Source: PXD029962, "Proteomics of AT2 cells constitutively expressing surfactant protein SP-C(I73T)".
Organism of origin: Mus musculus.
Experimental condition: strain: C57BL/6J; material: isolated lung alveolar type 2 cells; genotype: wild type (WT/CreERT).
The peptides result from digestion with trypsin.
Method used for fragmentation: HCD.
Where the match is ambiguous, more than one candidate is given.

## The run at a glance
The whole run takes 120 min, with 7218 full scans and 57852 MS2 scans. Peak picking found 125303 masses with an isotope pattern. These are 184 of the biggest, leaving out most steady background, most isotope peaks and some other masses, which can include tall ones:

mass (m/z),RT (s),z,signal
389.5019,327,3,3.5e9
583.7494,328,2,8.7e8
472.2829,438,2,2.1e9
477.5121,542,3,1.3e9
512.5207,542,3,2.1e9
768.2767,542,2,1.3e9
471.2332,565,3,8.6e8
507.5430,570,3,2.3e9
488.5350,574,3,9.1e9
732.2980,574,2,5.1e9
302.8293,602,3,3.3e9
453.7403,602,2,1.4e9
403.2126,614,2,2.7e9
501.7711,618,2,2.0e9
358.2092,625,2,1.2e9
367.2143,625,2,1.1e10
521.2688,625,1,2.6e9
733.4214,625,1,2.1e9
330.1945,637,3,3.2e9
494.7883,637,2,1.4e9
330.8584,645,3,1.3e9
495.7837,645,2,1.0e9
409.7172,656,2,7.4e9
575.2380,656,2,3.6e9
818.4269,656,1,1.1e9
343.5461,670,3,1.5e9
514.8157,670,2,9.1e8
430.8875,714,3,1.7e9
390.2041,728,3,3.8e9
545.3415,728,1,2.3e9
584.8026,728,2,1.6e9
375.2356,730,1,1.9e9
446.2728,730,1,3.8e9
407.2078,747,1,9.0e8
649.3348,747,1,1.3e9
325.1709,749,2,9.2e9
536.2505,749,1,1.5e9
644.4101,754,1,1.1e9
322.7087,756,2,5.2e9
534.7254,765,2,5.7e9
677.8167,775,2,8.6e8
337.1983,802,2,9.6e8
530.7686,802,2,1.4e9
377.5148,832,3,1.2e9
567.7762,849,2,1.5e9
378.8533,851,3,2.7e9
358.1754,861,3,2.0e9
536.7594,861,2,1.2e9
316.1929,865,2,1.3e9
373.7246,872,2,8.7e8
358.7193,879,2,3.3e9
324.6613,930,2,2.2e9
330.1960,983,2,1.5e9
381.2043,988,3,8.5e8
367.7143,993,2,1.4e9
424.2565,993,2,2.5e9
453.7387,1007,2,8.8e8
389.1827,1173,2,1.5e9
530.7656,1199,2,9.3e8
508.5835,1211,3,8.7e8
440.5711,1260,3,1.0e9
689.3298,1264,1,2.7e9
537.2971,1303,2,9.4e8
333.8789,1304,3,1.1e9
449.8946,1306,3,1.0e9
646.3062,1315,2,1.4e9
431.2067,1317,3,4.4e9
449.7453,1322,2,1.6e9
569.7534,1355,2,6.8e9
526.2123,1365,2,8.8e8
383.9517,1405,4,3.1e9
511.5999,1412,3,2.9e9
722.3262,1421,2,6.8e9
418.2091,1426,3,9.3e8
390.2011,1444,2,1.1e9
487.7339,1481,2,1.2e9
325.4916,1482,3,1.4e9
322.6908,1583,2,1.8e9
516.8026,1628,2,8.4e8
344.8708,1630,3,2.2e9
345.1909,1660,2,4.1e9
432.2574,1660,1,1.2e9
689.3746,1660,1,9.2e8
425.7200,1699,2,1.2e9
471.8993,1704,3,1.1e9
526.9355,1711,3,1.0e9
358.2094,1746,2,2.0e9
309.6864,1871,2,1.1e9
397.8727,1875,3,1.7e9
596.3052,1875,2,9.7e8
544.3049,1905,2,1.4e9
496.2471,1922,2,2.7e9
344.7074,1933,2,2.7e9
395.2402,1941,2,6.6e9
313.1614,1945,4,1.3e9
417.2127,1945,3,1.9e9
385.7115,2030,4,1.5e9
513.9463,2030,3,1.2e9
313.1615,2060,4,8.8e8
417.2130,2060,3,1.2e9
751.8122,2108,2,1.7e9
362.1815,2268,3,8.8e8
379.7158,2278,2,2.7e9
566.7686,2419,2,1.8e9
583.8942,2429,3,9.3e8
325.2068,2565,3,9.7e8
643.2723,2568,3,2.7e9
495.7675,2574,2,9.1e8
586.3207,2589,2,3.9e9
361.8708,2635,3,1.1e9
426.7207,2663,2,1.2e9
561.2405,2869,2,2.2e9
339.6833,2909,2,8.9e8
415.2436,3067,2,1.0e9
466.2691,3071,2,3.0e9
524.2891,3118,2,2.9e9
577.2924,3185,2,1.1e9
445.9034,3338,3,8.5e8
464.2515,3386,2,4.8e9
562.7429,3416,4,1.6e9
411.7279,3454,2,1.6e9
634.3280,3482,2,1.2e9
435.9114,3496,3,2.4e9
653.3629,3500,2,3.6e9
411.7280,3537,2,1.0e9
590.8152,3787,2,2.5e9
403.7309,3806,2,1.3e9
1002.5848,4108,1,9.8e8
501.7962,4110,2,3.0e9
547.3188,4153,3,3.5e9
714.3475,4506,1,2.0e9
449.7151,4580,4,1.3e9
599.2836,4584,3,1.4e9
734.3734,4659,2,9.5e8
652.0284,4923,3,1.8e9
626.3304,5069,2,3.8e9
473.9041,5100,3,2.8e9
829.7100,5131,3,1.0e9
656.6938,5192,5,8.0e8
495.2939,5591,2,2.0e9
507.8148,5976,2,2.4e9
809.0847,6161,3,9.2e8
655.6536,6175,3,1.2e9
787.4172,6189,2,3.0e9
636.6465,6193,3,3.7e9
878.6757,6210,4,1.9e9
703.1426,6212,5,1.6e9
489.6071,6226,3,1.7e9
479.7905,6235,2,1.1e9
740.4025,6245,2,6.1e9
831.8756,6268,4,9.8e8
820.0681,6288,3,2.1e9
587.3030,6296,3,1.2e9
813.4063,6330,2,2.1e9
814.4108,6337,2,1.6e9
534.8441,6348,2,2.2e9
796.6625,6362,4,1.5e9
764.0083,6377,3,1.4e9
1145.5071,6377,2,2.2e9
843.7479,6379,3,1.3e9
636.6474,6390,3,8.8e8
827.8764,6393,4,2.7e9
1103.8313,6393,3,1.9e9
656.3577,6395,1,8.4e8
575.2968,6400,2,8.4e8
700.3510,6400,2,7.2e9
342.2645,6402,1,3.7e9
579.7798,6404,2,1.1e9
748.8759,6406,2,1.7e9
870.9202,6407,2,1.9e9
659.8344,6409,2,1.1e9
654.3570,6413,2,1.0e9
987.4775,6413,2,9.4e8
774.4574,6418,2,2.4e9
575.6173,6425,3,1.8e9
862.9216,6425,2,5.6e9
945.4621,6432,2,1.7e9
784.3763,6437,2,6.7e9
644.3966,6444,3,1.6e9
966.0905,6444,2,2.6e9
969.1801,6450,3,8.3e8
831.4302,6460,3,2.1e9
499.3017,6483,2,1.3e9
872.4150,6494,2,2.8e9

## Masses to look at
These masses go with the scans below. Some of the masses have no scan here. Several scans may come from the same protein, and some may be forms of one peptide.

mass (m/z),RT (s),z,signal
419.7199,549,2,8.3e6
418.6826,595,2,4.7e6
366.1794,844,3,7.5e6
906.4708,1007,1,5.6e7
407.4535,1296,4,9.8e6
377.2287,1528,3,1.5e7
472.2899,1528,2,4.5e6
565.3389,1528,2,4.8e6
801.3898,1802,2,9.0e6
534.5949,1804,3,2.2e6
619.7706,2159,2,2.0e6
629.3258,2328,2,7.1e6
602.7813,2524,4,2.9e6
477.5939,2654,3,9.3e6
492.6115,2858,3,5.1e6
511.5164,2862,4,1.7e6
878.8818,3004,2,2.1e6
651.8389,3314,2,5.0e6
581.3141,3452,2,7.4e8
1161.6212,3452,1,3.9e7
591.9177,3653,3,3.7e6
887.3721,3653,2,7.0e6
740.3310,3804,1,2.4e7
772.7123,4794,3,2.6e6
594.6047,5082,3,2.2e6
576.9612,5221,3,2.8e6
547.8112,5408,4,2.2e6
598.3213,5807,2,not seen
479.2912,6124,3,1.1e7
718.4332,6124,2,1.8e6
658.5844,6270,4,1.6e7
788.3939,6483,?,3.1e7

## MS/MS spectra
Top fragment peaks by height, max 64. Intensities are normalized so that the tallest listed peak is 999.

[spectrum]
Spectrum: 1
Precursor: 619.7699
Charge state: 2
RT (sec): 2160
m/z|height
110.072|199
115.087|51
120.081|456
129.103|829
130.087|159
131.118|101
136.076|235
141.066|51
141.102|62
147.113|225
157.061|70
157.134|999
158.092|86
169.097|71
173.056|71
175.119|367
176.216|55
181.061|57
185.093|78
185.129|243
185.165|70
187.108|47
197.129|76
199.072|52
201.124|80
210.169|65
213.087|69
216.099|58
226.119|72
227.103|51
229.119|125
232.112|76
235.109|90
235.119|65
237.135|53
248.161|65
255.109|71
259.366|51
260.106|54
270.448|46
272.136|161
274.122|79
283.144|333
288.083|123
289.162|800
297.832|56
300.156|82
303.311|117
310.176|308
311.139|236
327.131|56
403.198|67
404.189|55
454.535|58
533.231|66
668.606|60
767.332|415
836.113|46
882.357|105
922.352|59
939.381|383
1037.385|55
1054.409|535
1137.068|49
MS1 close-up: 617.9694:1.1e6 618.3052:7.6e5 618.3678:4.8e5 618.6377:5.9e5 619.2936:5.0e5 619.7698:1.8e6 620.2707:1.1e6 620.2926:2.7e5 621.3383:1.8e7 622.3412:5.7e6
Possible sequences:
1) ALDGDFSEDNR - 0.99
Source protein: Talin-2 (Tln2, Q71LX4)
Peak identities: 175.119: y1, 289.162: y2, 404.189: y3, 533.231: y4, 767.332: y6, 882.357: y7, 939.381: y8, 1054.409: y9, 185.129: b2, 300.156: b3, 158.092: y1-NH3, 272.136: y2-NH3, 922.352: y8-NH3, 1037.385: y9-NH3, 157.134: a2, 173.056: internal DG, 201.124: internal LD-CO, 229.119: internal LD, 235.109: internal FS, 288.083: internal DGD, 120.081: imm F

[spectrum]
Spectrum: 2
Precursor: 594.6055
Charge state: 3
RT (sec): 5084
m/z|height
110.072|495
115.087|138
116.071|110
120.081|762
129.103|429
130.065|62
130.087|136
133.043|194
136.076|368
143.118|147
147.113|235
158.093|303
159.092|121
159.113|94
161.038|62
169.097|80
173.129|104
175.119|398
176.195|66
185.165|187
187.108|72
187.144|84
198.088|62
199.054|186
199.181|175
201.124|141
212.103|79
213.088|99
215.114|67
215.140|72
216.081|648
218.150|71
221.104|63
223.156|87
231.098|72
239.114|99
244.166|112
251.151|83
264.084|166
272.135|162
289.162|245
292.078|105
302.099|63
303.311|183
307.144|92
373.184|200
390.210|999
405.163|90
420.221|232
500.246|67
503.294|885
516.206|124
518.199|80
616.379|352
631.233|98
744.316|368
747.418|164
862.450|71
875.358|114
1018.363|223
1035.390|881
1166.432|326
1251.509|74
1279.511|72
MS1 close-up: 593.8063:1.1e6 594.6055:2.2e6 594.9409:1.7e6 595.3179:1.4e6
Possible sequences:
1) C(+57.02)MLDRDEDMLITGGR - 0.99
Source protein: Xanthine dehydrogenase/oxidase (Xdh, Q00519)
Peak identities: 175.119: y1, 289.162: y3, 390.210: y4, 503.294: y5, 616.379: y6, 747.418: y7, 862.450: y8, 292.078: b2, 405.163: b3, 1035.390: b8, 518.199: b8²⁺, 1166.432: b9, 1279.511: b10, 158.093: y1-NH3, 215.114: y2-NH3, 272.135: y3-NH3, 373.184: y4-NH3, 1018.363: b8-NH3, 133.043: a1, 264.084: a2, 187.144: internal IT-CO, 215.140: internal IT, 500.246: internal LDRD, 516.206: internal DRDE

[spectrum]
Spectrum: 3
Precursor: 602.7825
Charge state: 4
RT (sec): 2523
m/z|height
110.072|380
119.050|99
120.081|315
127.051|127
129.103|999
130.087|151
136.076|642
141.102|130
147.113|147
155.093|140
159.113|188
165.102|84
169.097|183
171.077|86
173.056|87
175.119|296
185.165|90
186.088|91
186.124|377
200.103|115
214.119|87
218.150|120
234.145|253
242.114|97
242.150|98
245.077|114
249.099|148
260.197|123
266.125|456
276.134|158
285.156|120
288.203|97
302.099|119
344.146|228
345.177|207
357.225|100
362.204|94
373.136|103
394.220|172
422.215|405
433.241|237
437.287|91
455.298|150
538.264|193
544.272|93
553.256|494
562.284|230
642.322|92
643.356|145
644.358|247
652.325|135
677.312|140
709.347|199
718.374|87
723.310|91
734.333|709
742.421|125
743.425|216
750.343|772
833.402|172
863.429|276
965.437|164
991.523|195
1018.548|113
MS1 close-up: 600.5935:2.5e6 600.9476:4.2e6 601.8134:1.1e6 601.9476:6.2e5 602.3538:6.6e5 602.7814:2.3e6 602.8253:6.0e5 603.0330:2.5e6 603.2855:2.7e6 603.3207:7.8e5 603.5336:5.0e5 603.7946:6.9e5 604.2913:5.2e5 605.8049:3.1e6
Possible sequences: no peptide assigned

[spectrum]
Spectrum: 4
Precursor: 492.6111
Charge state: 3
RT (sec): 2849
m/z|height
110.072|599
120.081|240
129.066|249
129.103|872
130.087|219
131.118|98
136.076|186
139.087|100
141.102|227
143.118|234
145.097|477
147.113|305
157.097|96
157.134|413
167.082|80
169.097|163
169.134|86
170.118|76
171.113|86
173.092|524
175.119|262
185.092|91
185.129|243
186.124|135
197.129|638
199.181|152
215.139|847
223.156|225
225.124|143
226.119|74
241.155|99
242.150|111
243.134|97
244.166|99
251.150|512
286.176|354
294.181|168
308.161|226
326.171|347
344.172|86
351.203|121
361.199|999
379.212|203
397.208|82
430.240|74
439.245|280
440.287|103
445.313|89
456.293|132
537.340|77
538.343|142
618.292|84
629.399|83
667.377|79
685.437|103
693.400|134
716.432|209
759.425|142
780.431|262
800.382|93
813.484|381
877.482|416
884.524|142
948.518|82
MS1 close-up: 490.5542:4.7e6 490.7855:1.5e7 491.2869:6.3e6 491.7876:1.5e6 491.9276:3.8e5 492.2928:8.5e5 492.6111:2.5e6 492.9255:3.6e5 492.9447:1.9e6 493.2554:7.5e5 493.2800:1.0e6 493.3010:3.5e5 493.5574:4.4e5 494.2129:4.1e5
Possible sequences:
1) EITALAPSTM(+15.99)K(+57.02)IK - 0.75
Source protein: Actin, cytoplasmic 2 (Actg1, P63260) (or a close relative), if the peptide is right
Peak identities: 147.113: y1, 445.313: y3, 693.400: y5, 780.431: y6, 877.482: y7, 439.245: y7²⁺, 948.518: y8, 243.134: b2, 129.103: y1-H2O, 130.087: y1-NH3, 629.399: y5-CH4SO, 716.432: y6-CH4SO, 813.484: y7-CH4SO, 430.240: y7-H2O²⁺, 884.524: y8-CH4SO, 225.124: b2-H2O, 326.171: b3-H2O, 397.208: b4-H2O, 215.139: a2, 286.176: internal ITA, 618.292: internal PSTM(+15.99)K(+57.02)

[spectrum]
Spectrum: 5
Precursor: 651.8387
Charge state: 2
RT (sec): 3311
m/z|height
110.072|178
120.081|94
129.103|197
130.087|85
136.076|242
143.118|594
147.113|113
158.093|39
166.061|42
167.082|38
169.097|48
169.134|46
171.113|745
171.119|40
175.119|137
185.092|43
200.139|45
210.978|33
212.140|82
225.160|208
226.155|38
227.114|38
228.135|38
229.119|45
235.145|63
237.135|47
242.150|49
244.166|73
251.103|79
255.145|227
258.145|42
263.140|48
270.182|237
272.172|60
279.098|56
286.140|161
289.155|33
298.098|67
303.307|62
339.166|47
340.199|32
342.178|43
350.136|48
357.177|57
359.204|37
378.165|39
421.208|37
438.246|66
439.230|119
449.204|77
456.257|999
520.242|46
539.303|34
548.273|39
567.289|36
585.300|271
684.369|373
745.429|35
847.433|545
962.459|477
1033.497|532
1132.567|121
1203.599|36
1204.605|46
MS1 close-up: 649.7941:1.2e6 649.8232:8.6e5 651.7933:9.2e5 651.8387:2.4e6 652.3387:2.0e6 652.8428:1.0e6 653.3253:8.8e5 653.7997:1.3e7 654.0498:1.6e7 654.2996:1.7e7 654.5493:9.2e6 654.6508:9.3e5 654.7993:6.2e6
Possible sequences:
1) VAVADYVEPSPR - 0.99
Source protein: Thioredoxin reductase 2, mitochondrial (Txnrd2, Q9JLT4)
Peak identities: 175.119: y1, 272.172: y2, 359.204: y3, 456.257: y4, 585.300: y5, 684.369: y6, 962.459: y8, 1033.497: y9, 1132.567: y10, 1203.599: y11, 171.113: b2, 270.182: b3, 158.093: y1-NH3, 255.145: y2-NH3, 342.178: y3-NH3, 438.246: y4-H2O, 439.230: y4-NH3, 567.289: y5-H2O, 143.118: a2, 167.082: internal PS-H2O, 185.092: internal PS, 229.119: internal VE, 235.145: internal YV-CO, 242.150: internal AVA, 251.103: internal DY-CO, 263.140: internal YV, 279.098: internal DY, 286.140: internal VAD, 350.136: internal ADY, 357.177: internal AVAD, 378.165: internal DYV, 449.204: internal VADY, 136.076: imm Y, 1204.605: y11 iso1

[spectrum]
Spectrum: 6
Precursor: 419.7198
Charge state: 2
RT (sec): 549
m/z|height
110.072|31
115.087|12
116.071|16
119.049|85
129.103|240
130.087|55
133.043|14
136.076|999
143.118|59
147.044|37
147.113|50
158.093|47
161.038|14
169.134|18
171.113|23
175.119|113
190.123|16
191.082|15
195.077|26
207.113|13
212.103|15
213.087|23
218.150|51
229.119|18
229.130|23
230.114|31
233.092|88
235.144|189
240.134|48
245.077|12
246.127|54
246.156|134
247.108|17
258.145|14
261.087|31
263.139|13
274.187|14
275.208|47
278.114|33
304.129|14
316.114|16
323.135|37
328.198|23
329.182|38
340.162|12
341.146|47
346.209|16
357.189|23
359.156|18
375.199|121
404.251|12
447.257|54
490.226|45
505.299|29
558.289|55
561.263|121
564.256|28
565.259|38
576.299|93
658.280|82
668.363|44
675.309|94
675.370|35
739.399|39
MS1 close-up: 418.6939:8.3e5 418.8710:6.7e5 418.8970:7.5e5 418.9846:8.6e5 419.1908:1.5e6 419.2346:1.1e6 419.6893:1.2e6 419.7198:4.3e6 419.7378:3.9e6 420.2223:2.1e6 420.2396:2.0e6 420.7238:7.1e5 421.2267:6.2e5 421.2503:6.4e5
Possible sequences:
1) YVETQAK - 0.99
Source protein: Eukaryotic translation initiation factor 3 subunit K (Eif3k, Q9DBZ5)
Peak identities: 147.113: y1, 218.150: y2, 346.209: y3, 447.257: y4, 576.299: y5, 675.370: y6, 263.139: b2, 129.103: y1-H2O, 130.087: y1-NH3, 328.198: y3-H2O, 329.182: y3-NH3, 558.289: y5-H2O, 235.144: a2, 212.103: internal TQ-H2O, 229.119: internal VE, 230.114: internal TQ, 341.146: internal ETQ-H2O, 359.156: internal ETQ, 136.076: imm Y
Further peaks fit a co-eluting peptide: YNADEAR, charge 2, m/z 419.69; its peaks: 175.119: y1, 246.156: y2, 278.114: b2, 375.199: y3, 490.226: y4, 561.263: y5, 675.309: y6

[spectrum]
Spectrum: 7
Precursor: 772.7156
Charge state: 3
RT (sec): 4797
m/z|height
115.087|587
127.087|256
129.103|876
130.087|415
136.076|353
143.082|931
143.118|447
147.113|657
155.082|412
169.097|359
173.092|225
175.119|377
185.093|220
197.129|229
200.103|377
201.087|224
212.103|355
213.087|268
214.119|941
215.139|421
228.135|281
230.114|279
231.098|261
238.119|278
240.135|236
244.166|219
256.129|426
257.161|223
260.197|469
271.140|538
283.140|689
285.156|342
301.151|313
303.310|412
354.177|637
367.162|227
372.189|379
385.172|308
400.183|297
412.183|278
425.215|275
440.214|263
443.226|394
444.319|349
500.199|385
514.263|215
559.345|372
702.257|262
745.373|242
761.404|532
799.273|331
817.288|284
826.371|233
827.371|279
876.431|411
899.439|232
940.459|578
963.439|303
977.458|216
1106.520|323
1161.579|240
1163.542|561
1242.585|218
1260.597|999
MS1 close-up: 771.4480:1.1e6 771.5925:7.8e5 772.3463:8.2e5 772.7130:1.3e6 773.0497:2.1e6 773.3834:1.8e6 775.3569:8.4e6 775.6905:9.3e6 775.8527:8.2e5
Possible sequences:
1) AAAASAAEAGIATPGTEDSDDALLK - 0.99
Source protein: 26S proteasome non-ATPase regulatory subunit 4 (Psmd4, O35226)
Peak identities: 147.113: y1, 260.197: y2, 444.319: y4, 559.345: y5, 761.404: y7, 876.431: y8, 1106.520: y10, 1163.542: y11, 1260.597: y12, 143.082: b2, 214.119: b3, 285.156: b4, 372.189: b5, 443.226: b6, 514.263: b7, 129.103: y1-H2O, 130.087: y1-NH3, 1242.585: y12-H2O, 354.177: b5-H2O, 425.215: b6-H2O, 115.087: a2, 257.161: a4, 127.087: internal PG-CO, 155.082: internal PG, 173.092: internal AT, 201.087: internal AE, 212.103: internal AAS-H2O, 213.087: internal TE-H2O, 230.114: internal AAS, 231.098: internal TE, 238.119: internal TPG-H2O, 256.129: internal TPG, 301.151: internal AAAS, 385.172: internal PGTE, 500.199: internal PGTED

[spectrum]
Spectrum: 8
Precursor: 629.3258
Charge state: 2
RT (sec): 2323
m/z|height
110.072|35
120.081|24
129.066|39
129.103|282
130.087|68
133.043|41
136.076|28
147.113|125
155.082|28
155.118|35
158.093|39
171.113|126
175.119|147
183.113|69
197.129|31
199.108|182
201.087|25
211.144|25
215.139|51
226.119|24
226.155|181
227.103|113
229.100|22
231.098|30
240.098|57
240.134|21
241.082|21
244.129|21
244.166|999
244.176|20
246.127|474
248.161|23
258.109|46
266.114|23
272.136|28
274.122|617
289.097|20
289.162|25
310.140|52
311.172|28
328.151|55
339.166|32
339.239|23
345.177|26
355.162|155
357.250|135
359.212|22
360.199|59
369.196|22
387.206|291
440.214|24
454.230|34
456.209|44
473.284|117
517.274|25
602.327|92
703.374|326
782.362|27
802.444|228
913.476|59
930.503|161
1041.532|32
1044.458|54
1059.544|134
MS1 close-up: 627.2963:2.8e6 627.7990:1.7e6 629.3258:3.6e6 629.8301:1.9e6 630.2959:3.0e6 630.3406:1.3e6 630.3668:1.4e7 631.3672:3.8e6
Possible sequences:
1) TPEQVTEIANR - 0.99
Source protein: Mitochondrial import inner membrane translocase subunit TIM50 (Timm50, Q9D880)
Peak identities: 175.119: y1, 289.162: y2, 360.199: y3, 473.284: y4, 602.327: y5, 703.374: y6, 802.444: y7, 930.503: y8, 1059.544: y9, 199.108: b2, 328.151: b3, 456.209: b4, 158.093: y1-NH3, 272.136: y2-NH3, 913.476: y8-NH3, 1041.532: y9-H2O, 310.140: b3-H2O, 171.113: a2, 355.162: internal PEQ, 454.230: internal PEQV

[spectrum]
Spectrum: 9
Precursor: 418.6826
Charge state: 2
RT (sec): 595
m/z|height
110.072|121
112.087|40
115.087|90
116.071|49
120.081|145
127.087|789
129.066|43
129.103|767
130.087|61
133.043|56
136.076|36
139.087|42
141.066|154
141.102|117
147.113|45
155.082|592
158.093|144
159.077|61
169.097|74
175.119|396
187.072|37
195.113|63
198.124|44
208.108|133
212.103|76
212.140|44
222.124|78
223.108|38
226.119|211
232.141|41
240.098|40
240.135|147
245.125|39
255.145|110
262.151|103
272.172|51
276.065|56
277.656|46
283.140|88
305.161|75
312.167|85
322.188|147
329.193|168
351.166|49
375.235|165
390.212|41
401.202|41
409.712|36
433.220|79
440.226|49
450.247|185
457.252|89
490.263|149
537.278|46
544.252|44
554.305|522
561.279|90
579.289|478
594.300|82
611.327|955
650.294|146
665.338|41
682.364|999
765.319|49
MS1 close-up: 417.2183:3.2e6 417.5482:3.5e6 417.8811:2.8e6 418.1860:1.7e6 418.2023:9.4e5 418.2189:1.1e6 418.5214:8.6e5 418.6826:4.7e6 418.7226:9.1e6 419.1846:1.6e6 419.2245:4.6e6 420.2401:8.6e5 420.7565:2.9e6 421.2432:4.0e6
Possible sequences:
1) ADC(+57.02)DISR - 0.90
Source protein: Myosin phosphatase Rho-interacting protein (Mprip, P97434)
Peak identities: 175.119: y1, 262.151: y2, 375.235: y3, 490.263: y4, 650.294: y5, 765.319: y6, 187.072: b2, 158.093: y1-NH3, 245.125: y2-NH3, 159.077: a2, 112.087: imm R-NH3, 133.043: imm C(cam)

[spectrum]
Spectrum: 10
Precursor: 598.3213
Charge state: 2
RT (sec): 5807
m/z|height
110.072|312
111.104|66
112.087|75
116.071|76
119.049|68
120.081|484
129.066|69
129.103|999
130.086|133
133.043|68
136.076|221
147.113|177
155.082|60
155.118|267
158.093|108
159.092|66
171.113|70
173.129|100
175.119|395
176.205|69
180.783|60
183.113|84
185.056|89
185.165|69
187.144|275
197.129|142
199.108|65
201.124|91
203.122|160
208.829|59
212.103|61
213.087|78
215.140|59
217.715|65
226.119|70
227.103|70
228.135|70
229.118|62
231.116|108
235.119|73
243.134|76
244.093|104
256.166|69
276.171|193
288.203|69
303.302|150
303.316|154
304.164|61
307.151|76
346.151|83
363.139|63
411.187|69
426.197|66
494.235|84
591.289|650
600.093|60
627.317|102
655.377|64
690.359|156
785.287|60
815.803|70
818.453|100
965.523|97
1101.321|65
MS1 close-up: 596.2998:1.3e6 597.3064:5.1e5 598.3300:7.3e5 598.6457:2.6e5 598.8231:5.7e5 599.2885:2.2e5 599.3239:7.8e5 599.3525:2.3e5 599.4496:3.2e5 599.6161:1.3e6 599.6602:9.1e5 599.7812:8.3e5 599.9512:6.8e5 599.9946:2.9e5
Possible sequences:
1) VMFKVPGFDR - 0.99
Source protein: Acyl-coenzyme A thioesterase 13 (Acot13, Q9CQR4)
Peak identities: 175.119: y1, 494.235: y4, 591.289: y5, 690.359: y6, 818.453: y7, 965.523: y8, 231.116: b2, 158.093: y1-NH3, 203.122: a2, 112.087: imm R-NH3, 120.081: imm F

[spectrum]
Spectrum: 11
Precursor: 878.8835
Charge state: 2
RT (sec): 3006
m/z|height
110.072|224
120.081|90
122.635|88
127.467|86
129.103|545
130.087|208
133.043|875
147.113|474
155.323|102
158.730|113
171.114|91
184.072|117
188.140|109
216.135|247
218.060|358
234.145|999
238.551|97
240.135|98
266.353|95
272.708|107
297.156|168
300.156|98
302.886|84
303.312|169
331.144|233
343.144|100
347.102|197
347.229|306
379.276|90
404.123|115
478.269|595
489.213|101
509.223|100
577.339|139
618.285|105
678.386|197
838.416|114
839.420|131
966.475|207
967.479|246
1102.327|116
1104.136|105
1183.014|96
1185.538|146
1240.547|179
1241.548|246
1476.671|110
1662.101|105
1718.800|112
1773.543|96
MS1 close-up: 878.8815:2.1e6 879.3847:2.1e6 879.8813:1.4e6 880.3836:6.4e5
Possible sequences:
1) LGC(+57.02)GEGGC(+57.02)GAC(+57.02)TVMISK - 0.99
Source protein: Xanthine dehydrogenase/oxidase (Xdh, Q00519)
Peak identities: 147.113: y1, 234.145: y2, 347.229: y3, 478.269: y4, 577.339: y5, 678.386: y6, 838.416: y7, 966.475: y9, 1240.547: y12, 171.114: b2, 331.144: b3, 129.103: y1-H2O, 130.087: y1-NH3, 216.135: y2-H2O, 218.060: internal GC(+57.02), 347.102: internal C(+57.02)GE, 404.123: internal GC(+57.02)GE, 133.043: imm C(cam), 967.479: y9 iso1, 1241.548: y12 iso1

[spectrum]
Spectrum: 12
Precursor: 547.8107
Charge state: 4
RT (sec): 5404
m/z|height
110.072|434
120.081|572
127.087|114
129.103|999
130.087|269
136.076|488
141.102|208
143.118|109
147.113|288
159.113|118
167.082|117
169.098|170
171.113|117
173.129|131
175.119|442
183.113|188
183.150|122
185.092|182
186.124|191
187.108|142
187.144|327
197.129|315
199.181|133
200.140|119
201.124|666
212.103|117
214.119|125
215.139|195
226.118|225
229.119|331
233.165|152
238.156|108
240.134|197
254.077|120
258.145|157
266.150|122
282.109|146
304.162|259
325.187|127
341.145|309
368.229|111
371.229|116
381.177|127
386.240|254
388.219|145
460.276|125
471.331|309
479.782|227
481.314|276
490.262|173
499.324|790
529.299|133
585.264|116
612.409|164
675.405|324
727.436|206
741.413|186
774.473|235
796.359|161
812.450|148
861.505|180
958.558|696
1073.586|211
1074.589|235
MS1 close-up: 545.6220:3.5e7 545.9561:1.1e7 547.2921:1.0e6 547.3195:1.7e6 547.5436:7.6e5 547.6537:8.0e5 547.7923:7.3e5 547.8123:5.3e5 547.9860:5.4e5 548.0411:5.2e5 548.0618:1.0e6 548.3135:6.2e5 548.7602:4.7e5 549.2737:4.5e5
Possible sequences:
1) KGSLLIDSSTIDPSVSKELAK - 0.99
Source protein: 3-hydroxyisobutyrate dehydrogenase, mitochondrial (Hibadh, Q99L13)
Peak identities: 147.113: y1, 460.276: y4, 675.405: y6, 774.473: y7, 861.505: y8, 958.558: y9, 479.782: y9²⁺, 1073.586: y10, 186.124: b2, 386.240: b4, 499.324: b5, 612.409: b6, 727.436: b7, 129.103: y1-H2O, 130.087: y1-NH3, 200.140: y2-H2O, 201.124: y2-NH3, 169.098: b2-NH3, 368.229: b4-H2O, 481.314: b5-H2O, 471.331: a5, 240.134: internal GSL-H2O, 258.145: internal GSL, 371.229: internal KEL, 1074.589: y10 iso1

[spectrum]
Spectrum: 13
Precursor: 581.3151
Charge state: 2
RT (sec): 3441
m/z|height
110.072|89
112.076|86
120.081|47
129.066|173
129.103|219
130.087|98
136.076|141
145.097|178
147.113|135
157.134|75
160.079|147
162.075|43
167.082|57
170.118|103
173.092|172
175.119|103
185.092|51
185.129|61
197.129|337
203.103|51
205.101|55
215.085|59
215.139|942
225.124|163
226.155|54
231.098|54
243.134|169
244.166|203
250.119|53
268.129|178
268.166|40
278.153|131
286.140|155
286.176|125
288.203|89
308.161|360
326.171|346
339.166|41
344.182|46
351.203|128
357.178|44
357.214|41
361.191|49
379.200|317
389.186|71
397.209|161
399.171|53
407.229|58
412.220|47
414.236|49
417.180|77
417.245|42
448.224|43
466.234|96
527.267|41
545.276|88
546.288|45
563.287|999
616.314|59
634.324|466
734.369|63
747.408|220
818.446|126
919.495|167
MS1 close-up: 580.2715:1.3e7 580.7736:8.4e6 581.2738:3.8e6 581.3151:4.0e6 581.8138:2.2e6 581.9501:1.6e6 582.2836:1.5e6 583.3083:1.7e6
Possible sequences:
1) EITALAPSTMK - 0.99
Source protein: Actin, cytoplasmic 2 (Actg1, P63260) (or a close relative)
Peak identities: 147.113: y1, 278.153: y2, 379.200: y3, 466.234: y4, 563.287: y5, 634.324: y6, 747.408: y7, 818.446: y8, 919.495: y9, 243.134: b2, 344.182: b3, 129.103: y1-H2O, 130.087: y1-NH3, 361.191: y3-H2O, 448.224: y4-H2O, 545.276: y5-H2O, 616.314: y6-H2O, 225.124: b2-H2O, 326.171: b3-H2O, 397.209: b4-H2O, 215.139: a2, 145.097: internal TA-CO, 157.134: internal AL-CO, 167.082: internal PS-H2O, 173.092: internal TA, 185.092: internal PS, 185.129: internal AL, 268.129: internal PST-H2O, 268.166: internal ITA-H2O, 286.140: internal PST, 286.176: internal ITA, 357.178: internal APST, 357.214: internal TALA, 417.180: internal PSTM

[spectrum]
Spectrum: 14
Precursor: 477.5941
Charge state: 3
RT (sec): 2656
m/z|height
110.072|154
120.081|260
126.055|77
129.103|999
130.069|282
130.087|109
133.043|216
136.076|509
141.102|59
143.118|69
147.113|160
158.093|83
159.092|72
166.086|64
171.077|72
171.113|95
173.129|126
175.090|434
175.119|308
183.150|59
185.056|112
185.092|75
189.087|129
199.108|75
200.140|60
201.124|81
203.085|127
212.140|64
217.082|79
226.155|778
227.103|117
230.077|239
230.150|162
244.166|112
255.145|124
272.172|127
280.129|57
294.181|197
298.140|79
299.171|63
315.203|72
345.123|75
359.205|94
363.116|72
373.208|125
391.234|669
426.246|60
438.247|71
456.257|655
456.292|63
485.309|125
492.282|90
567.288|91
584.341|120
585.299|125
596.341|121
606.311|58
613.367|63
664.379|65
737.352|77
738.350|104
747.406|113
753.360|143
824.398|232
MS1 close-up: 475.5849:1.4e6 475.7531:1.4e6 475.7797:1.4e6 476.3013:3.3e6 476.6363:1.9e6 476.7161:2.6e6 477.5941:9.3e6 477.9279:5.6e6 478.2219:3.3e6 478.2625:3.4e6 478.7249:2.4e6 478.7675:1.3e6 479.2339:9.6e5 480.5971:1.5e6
Relative to scan 5, this peptide measures about 128.10 Da heavier. The peaks in common include that scan's y1, y2, y3, y4 and y5.
Possible sequences:
1) KVAVADYVEPSPR - 0.99
Source protein: Thioredoxin reductase 2, mitochondrial (Txnrd2, Q9JLT4)
Peak identities: 175.119: y1, 272.172: y2, 359.205: y3, 456.257: y4, 585.299: y5, 584.341: b6, 747.406: b7, 158.093: y1-NH3, 255.145: y2-NH3, 438.247: y4-H2O, 567.288: y5-H2O, 141.102: b3-H2O²⁺, 226.155: b5-H2O²⁺, 136.076: imm Y
Further peaks fit a co-eluting peptide: MAC(+57.02)TTPKF, charge 2, m/z 478.22; its peaks: 166.086: y1, 203.085: b2, 294.181: y2, 363.116: b3, 391.234: y3, 492.282: y4, 753.360: y6, 824.398: y7

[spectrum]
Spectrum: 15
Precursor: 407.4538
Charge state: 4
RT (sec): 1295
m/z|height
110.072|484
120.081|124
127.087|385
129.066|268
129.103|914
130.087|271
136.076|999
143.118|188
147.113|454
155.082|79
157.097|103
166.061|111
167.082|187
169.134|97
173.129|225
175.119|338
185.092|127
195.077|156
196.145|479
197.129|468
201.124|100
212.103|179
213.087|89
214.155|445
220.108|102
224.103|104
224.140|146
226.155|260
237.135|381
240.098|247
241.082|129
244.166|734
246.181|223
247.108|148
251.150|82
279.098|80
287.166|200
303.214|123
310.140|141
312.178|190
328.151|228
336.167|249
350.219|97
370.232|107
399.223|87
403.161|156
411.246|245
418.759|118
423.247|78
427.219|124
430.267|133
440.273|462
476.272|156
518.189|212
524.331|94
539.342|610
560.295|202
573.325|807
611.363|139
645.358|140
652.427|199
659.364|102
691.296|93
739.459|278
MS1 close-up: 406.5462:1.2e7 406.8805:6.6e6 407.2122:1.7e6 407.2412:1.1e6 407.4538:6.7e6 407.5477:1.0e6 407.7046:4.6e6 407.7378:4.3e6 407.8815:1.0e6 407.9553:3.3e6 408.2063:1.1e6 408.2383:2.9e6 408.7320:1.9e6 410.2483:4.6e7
Possible sequences:
1) QEYDES(-18.01)GPSIVHRK - 0.40
2) QEYDE(-18.01)SGPSIVHRK - 0.25
3) QEYD(-18.01)ESGPSIVHRK - 0.20
Too few site-determining ions to place the modification firmly.
Source protein: Actin, cytoplasmic 2 (Actg1, P63260) (or a close relative)
Peak identities (best match): 147.113: y1, 303.214: y2, 440.273: y3, 539.342: y4, 652.427: y5, 739.459: y6, 370.232: y6²⁺, 418.759: y7²⁺, 129.103: y1-H2O, 130.087: y1-NH3, 423.247: y3-NH3, 240.098: b2-H2O, 241.082: b2-NH3, 403.161: b3-H2O, 518.189: b4-H2O, 224.103: internal S(-18.01)GP, 350.219: internal IVH, 110.072: imm H, 136.076: imm Y

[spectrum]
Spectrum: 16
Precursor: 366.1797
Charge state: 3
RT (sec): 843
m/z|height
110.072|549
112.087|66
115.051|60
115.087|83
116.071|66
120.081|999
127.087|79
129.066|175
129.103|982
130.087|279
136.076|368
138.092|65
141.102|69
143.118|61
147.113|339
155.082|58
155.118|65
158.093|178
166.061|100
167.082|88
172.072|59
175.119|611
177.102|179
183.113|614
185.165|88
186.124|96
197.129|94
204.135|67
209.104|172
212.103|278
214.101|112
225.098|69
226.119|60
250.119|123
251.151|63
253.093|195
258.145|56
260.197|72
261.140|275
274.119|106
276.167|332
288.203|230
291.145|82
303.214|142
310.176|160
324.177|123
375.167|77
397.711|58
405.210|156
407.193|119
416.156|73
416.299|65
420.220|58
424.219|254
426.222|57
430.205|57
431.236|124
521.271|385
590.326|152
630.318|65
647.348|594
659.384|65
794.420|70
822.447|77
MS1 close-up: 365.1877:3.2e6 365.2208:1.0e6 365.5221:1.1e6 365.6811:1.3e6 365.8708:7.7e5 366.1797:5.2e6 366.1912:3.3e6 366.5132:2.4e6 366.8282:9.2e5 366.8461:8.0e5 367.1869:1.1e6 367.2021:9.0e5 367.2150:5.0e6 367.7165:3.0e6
Possible sequences:
1) MGGGFGGKETR - 0.99
Source protein: Xanthine dehydrogenase/oxidase (Xdh, Q00519)
Peak identities: 175.119: y1, 276.167: y2, 405.210: y3, 590.326: y5, 647.348: y6, 324.177: y6²⁺, 794.420: y7, 397.711: y7²⁺, 426.222: y8²⁺, 158.093: y1-NH3, 630.318: y6-NH3, 172.072: internal GGG, 112.087: imm R-NH3, 120.081: imm F

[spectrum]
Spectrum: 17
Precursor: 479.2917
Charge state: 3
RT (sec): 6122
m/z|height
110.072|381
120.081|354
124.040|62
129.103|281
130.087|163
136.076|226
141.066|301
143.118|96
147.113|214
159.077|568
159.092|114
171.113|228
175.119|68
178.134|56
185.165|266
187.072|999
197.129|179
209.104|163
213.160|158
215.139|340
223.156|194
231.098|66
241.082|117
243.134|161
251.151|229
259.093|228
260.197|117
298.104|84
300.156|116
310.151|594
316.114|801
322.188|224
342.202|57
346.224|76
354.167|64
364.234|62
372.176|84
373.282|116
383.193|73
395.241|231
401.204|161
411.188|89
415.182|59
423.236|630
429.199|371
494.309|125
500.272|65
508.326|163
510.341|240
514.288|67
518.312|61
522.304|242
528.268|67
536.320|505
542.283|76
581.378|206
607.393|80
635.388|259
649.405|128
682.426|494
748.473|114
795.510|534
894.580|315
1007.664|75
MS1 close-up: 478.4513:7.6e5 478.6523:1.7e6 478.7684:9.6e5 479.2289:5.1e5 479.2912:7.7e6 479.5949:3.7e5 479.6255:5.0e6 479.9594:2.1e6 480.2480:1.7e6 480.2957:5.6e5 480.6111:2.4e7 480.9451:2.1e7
Possible sequences:
1) IGEEIVITAHILK - 0.99
Source protein: Acyl-coenzyme A thioesterase 13 (Acot13, Q9CQR4)
Peak identities: 147.113: y1, 260.197: y2, 373.282: y3, 510.341: y4, 581.378: y5, 682.426: y6, 795.510: y7, 894.580: y8, 1007.664: y9, 171.113: b2, 300.156: b3, 429.199: b4, 542.283: b5, 129.103: y1-H2O, 130.087: y1-NH3, 411.188: b4-H2O, 143.118: a2, 401.204: a4, 514.288: a5, 298.104: internal GEE-H2O, 310.151: internal TAH, 316.114: internal GEE, 322.188: internal AHI, 342.202: internal EIV, 354.167: internal EEI-H2O, 364.234: internal HIL, 372.176: internal EEI, 423.236: internal ITAH, 110.072: imm H

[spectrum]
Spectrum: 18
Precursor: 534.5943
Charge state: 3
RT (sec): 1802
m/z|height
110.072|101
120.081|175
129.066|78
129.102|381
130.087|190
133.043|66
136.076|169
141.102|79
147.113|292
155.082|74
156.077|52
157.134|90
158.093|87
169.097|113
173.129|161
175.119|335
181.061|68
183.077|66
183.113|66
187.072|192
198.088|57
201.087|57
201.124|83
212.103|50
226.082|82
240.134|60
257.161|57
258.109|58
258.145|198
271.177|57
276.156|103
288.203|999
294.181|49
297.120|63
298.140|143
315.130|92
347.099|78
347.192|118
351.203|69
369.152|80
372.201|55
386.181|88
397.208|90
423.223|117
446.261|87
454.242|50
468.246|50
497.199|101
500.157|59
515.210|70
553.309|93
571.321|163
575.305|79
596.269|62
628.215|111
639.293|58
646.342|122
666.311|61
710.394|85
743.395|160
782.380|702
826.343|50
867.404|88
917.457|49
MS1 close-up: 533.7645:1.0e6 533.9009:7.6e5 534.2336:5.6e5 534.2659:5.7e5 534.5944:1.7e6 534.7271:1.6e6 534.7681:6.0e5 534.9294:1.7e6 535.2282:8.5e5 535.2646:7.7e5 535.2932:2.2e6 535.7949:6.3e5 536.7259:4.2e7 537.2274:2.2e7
Possible sequences:
1) EAGEQVASSPAEVAEK - 0.99
Source protein: 3-hydroxyisobutyrate dehydrogenase, mitochondrial (Hibadh, Q99L13)
Peak identities: 147.113: y1, 276.156: y2, 347.192: y3, 446.261: y4, 575.305: y5, 646.342: y6, 743.395: y7, 372.201: y7²⁺, 917.457: y9, 201.087: b2, 258.109: b3, 515.210: b5, 129.102: y1-H2O, 130.087: y1-NH3, 258.145: y2-H2O, 183.077: b2-H2O, 497.199: b5-H2O, 596.269: b6-H2O, 297.120: internal GEQ-H2O, 298.140: internal PAE, 315.130: internal GEQ, 397.208: internal PAEV, 468.246: internal PAEVA

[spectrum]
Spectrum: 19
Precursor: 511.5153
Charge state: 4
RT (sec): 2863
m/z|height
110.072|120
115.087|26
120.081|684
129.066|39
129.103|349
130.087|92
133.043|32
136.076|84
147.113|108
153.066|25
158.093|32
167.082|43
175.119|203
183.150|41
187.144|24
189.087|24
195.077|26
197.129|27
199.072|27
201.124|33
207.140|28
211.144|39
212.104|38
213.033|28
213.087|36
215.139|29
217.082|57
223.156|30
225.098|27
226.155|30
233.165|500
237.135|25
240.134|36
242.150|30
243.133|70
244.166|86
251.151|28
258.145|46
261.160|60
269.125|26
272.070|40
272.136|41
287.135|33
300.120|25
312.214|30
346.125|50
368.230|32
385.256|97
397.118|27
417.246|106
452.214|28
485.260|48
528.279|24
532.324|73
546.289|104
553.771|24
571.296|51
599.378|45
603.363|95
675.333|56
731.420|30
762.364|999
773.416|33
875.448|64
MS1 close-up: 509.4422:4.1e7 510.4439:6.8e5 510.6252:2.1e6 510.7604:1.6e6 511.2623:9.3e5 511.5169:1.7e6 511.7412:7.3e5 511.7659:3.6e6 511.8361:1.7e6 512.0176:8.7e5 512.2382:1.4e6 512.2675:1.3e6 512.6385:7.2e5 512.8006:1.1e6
Possible sequences:
1) GRRDPPAADSTTSQAFPLR - 0.90
Source protein: Gag-Pol polyprotein (gag-pro-pol, G4V4Z1)
Peak identities: 175.119: y1, 385.256: y3, 532.324: y4, 603.363: y5, 731.420: y6, 485.260: b4, 243.133: b4²⁺, 158.093: y1-NH3, 368.230: y3-NH3, 553.771: b11-H2O²⁺, 240.134: internal PAA, 269.125: internal SQA-H2O, 287.135: internal SQA, 452.214: internal PPAAD, 120.081: imm F

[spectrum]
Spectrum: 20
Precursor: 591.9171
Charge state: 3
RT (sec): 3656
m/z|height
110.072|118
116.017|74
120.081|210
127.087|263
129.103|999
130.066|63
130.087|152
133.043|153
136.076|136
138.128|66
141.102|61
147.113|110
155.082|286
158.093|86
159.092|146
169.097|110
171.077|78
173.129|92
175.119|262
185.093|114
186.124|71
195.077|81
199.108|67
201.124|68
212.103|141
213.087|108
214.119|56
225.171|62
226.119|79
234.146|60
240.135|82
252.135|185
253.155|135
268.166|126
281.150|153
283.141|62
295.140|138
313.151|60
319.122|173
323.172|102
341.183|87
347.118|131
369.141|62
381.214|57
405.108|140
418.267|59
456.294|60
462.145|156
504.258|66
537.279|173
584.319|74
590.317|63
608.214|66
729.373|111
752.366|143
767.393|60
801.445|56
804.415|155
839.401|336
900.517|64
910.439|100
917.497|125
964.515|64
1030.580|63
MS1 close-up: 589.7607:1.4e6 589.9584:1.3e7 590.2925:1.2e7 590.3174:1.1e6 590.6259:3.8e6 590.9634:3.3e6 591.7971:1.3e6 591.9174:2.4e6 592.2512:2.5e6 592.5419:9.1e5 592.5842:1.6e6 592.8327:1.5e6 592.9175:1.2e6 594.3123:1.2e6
Possible sequences:
1) C(+57.02)WDEC(+57.02)IASSQYQAR - 0.99
Source protein: Xanthine dehydrogenase/oxidase (Xdh, Q00519)
Peak identities: 175.119: y1, 537.279: y4, 752.366: y6, 839.401: y7, 910.439: y8, 347.118: b2, 462.145: b3, 158.093: y1-NH3, 133.043: a1, 319.122: a2, 405.108: internal DEC(+57.02), 136.076: imm Y, 159.092: imm W
Further peaks fit a co-eluting peptide: GPLLEEQALSK, charge 2, m/z 592.83; its peaks: 147.113: y1, 155.082: b2, 234.146: y2, 268.166: b3, 418.267: y4, 767.393: b7, 804.415: y7, 917.497: y8, 1030.580: y9

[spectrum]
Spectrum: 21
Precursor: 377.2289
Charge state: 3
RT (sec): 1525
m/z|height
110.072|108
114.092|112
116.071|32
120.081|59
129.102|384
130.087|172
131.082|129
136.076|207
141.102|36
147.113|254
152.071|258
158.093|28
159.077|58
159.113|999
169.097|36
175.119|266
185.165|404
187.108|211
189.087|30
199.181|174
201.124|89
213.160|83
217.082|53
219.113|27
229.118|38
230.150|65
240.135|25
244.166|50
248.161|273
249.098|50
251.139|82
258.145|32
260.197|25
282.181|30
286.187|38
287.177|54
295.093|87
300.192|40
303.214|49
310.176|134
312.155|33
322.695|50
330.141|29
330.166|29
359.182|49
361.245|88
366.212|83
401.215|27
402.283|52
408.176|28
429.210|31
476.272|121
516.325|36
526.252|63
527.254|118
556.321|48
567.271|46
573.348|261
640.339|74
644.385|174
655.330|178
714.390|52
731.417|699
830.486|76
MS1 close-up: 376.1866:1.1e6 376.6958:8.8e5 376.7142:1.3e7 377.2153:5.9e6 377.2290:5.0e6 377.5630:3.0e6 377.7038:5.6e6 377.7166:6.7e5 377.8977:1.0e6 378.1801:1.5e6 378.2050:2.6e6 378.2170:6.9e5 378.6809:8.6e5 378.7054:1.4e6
Possible sequences:
1) SVLVSAGNVKR - 0.99
Source protein: Cytoplasmic dynein 1 heavy chain 1 (Dync1h1, Q9JHU4)
Peak identities: 175.119: y1, 303.214: y2, 402.283: y3, 516.325: y4, 573.348: y5, 287.177: y5²⁺, 644.385: y6, 322.695: y6²⁺, 731.417: y7, 366.212: y7²⁺, 830.486: y8, 187.108: b2, 300.192: b3, 158.093: y1-NH3, 286.187: y2-NH3, 556.321: y5-NH3, 714.390: y7-NH3, 169.097: b2-H2O, 282.181: b3-H2O, 159.113: a2, 131.082: internal SA-CO, 159.077: internal SA, 185.165: internal VL-CO, 213.160: internal VL, 240.135: internal VSA-H2O, 258.145: internal VSA, 330.141: internal SAGN

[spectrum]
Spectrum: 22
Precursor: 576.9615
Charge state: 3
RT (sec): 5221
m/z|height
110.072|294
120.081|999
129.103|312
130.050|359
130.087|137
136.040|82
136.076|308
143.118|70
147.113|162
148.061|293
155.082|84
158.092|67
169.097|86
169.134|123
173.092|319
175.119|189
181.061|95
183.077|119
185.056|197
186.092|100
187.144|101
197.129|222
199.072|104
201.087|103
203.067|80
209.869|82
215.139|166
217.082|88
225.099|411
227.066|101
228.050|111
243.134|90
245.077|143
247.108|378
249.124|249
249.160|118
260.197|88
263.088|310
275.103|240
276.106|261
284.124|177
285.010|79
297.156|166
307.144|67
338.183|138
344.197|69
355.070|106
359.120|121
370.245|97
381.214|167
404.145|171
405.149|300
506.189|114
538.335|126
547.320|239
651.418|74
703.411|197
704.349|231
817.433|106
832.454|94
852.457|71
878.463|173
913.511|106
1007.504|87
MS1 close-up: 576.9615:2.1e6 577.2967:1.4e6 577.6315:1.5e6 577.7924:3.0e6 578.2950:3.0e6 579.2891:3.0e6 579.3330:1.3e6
Possible sequences:
1) SHLTDKGILTSALEDE - 0.90
Source protein: Phosphatidate cytidylyltransferase 2 (Cds2, Q99L43)
Peak identities: 148.061: y1, 263.088: y2, 225.099: b2, 338.183: b3, 852.457: b8, 130.050: y1-H2O, 245.077: y2-H2O, 110.072: imm H

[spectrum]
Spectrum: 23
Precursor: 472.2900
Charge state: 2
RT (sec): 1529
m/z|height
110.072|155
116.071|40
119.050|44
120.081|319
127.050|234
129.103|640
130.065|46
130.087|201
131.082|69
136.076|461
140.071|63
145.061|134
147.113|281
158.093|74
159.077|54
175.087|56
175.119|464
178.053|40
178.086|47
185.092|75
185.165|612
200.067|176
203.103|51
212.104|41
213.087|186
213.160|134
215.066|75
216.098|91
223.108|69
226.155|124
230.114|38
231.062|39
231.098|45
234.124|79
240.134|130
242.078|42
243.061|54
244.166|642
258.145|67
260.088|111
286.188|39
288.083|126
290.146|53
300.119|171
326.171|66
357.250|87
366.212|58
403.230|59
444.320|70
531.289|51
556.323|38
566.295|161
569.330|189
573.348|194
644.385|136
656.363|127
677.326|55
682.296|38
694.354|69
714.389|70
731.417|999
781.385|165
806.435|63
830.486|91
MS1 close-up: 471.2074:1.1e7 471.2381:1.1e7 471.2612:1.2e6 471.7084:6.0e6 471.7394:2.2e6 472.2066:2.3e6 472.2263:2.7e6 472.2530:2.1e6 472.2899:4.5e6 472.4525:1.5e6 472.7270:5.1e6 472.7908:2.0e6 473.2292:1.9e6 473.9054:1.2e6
Against scan 21, this peptide measures about 186.10 Da lighter. The two peak together, so the shorter may have broken off the longer in the ion source. The peaks in common include that scan's y1, y5, y6, y7, y7²⁺ and y8.
Possible sequences:
1) LVSAGNVKR - 0.99
Source protein: Cytoplasmic dynein 1 heavy chain 1 (Dync1h1, Q9JHU4)
Peak identities: 175.119: y1, 573.348: y5, 644.385: y6, 731.417: y7, 366.212: y7²⁺, 830.486: y8, 213.160: b2, 158.093: y1-NH3, 286.188: y2-NH3, 556.323: y5-NH3, 714.389: y7-NH3, 185.165: a2, 216.098: internal SAG, 240.134: internal VSA-H2O, 258.145: internal VSA

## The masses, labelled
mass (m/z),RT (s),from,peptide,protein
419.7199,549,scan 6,YVETQAK,Eif3k
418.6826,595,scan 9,ADC(+57.02)DISR,Mprip
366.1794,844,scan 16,MGGGFGGKETR,Xdh
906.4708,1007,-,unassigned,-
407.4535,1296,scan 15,QEYDES(-18.01)GPSIVHRK (site uncertain),Actg1 (or a close relative)
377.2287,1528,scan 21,SVLVSAGNVKR,Dync1h1
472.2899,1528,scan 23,LVSAGNVKR,Dync1h1
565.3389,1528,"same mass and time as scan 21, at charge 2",SVLVSAGNVKR,Dync1h1
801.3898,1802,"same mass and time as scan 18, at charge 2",EAGEQVASSPAEVAEK,Hibadh
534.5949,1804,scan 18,EAGEQVASSPAEVAEK,Hibadh
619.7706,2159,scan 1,ALDGDFSEDNR,Tln2
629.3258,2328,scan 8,TPEQVTEIANR,Timm50
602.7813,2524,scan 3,unassigned,-
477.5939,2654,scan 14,KVAVADYVEPSPR,Txnrd2
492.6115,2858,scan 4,EITALAPSTM(+15.99)K(+57.02)IK (uncertain),"Actg1 (or a close relative), if the peptide is right"
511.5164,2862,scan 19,GRRDPPAADSTTSQAFPLR,gag-pro-pol
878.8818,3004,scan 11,LGC(+57.02)GEGGC(+57.02)GAC(+57.02)TVMISK,Xdh
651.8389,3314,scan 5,VAVADYVEPSPR,Txnrd2
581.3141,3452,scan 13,EITALAPSTMK,Actg1 (or a close relative)
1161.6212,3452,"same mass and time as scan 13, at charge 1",EITALAPSTMK,Actg1 (or a close relative)
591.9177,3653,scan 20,C(+57.02)WDEC(+57.02)IASSQYQAR,Xdh
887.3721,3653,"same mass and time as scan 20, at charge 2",C(+57.02)WDEC(+57.02)IASSQYQAR,Xdh
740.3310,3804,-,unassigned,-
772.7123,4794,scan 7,AAAASAAEAGIATPGTEDSDDALLK,Psmd4
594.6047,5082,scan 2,C(+57.02)MLDRDEDMLITGGR,Xdh
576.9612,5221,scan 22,SHLTDKGILTSALEDE,Cds2
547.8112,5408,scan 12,KGSLLIDSSTIDPSVSKELAK,Hibadh
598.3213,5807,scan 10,VMFKVPGFDR,Acot13
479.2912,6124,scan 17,IGEEIVITAHILK,Acot13
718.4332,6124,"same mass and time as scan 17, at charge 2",IGEEIVITAHILK,Acot13
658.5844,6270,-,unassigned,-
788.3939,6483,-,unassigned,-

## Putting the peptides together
- Scans 2, 11, 16 and 20: 4 peptides of Xanthine dehydrogenase/oxidase (Xdh, Q00519). These scans cover residues 44-60, 797-807, 828-842 and 970-983 of its 1335 residues.
- Scans 5 and 14: 2 peptides of Thioredoxin reductase 2, mitochondrial (Txnrd2, Q9JLT4). These scans cover residues 64-76 of its 524 residues.
- Scans 10 and 17: 2 peptides of Acyl-coenzyme A thioesterase 13 (Acot13, Q9CQR4). These scans cover residues 14-23 and 96-108 of its 140 residues.
- Scans 12 and 18: 2 peptides of 3-hydroxyisobutyrate dehydrogenase, mitochondrial (Hibadh, Q99L13). These scans cover residues 79-94 and 124-144 of its 335 residues.
- Scans 13 and 15: 2 peptides of Actin, cytoplasmic 2 (Actg1, P63260). These scans cover residues 316-326 and 360-373 of its 375 residues. Each could also come from a close relative. Scan 4 may belong here too.
- Scans 21 and 23: 2 peptides of Cytoplasmic dynein 1 heavy chain 1 (Dync1h1, Q9JHU4). These scans cover residues 2093-2103 of its 4644 residues.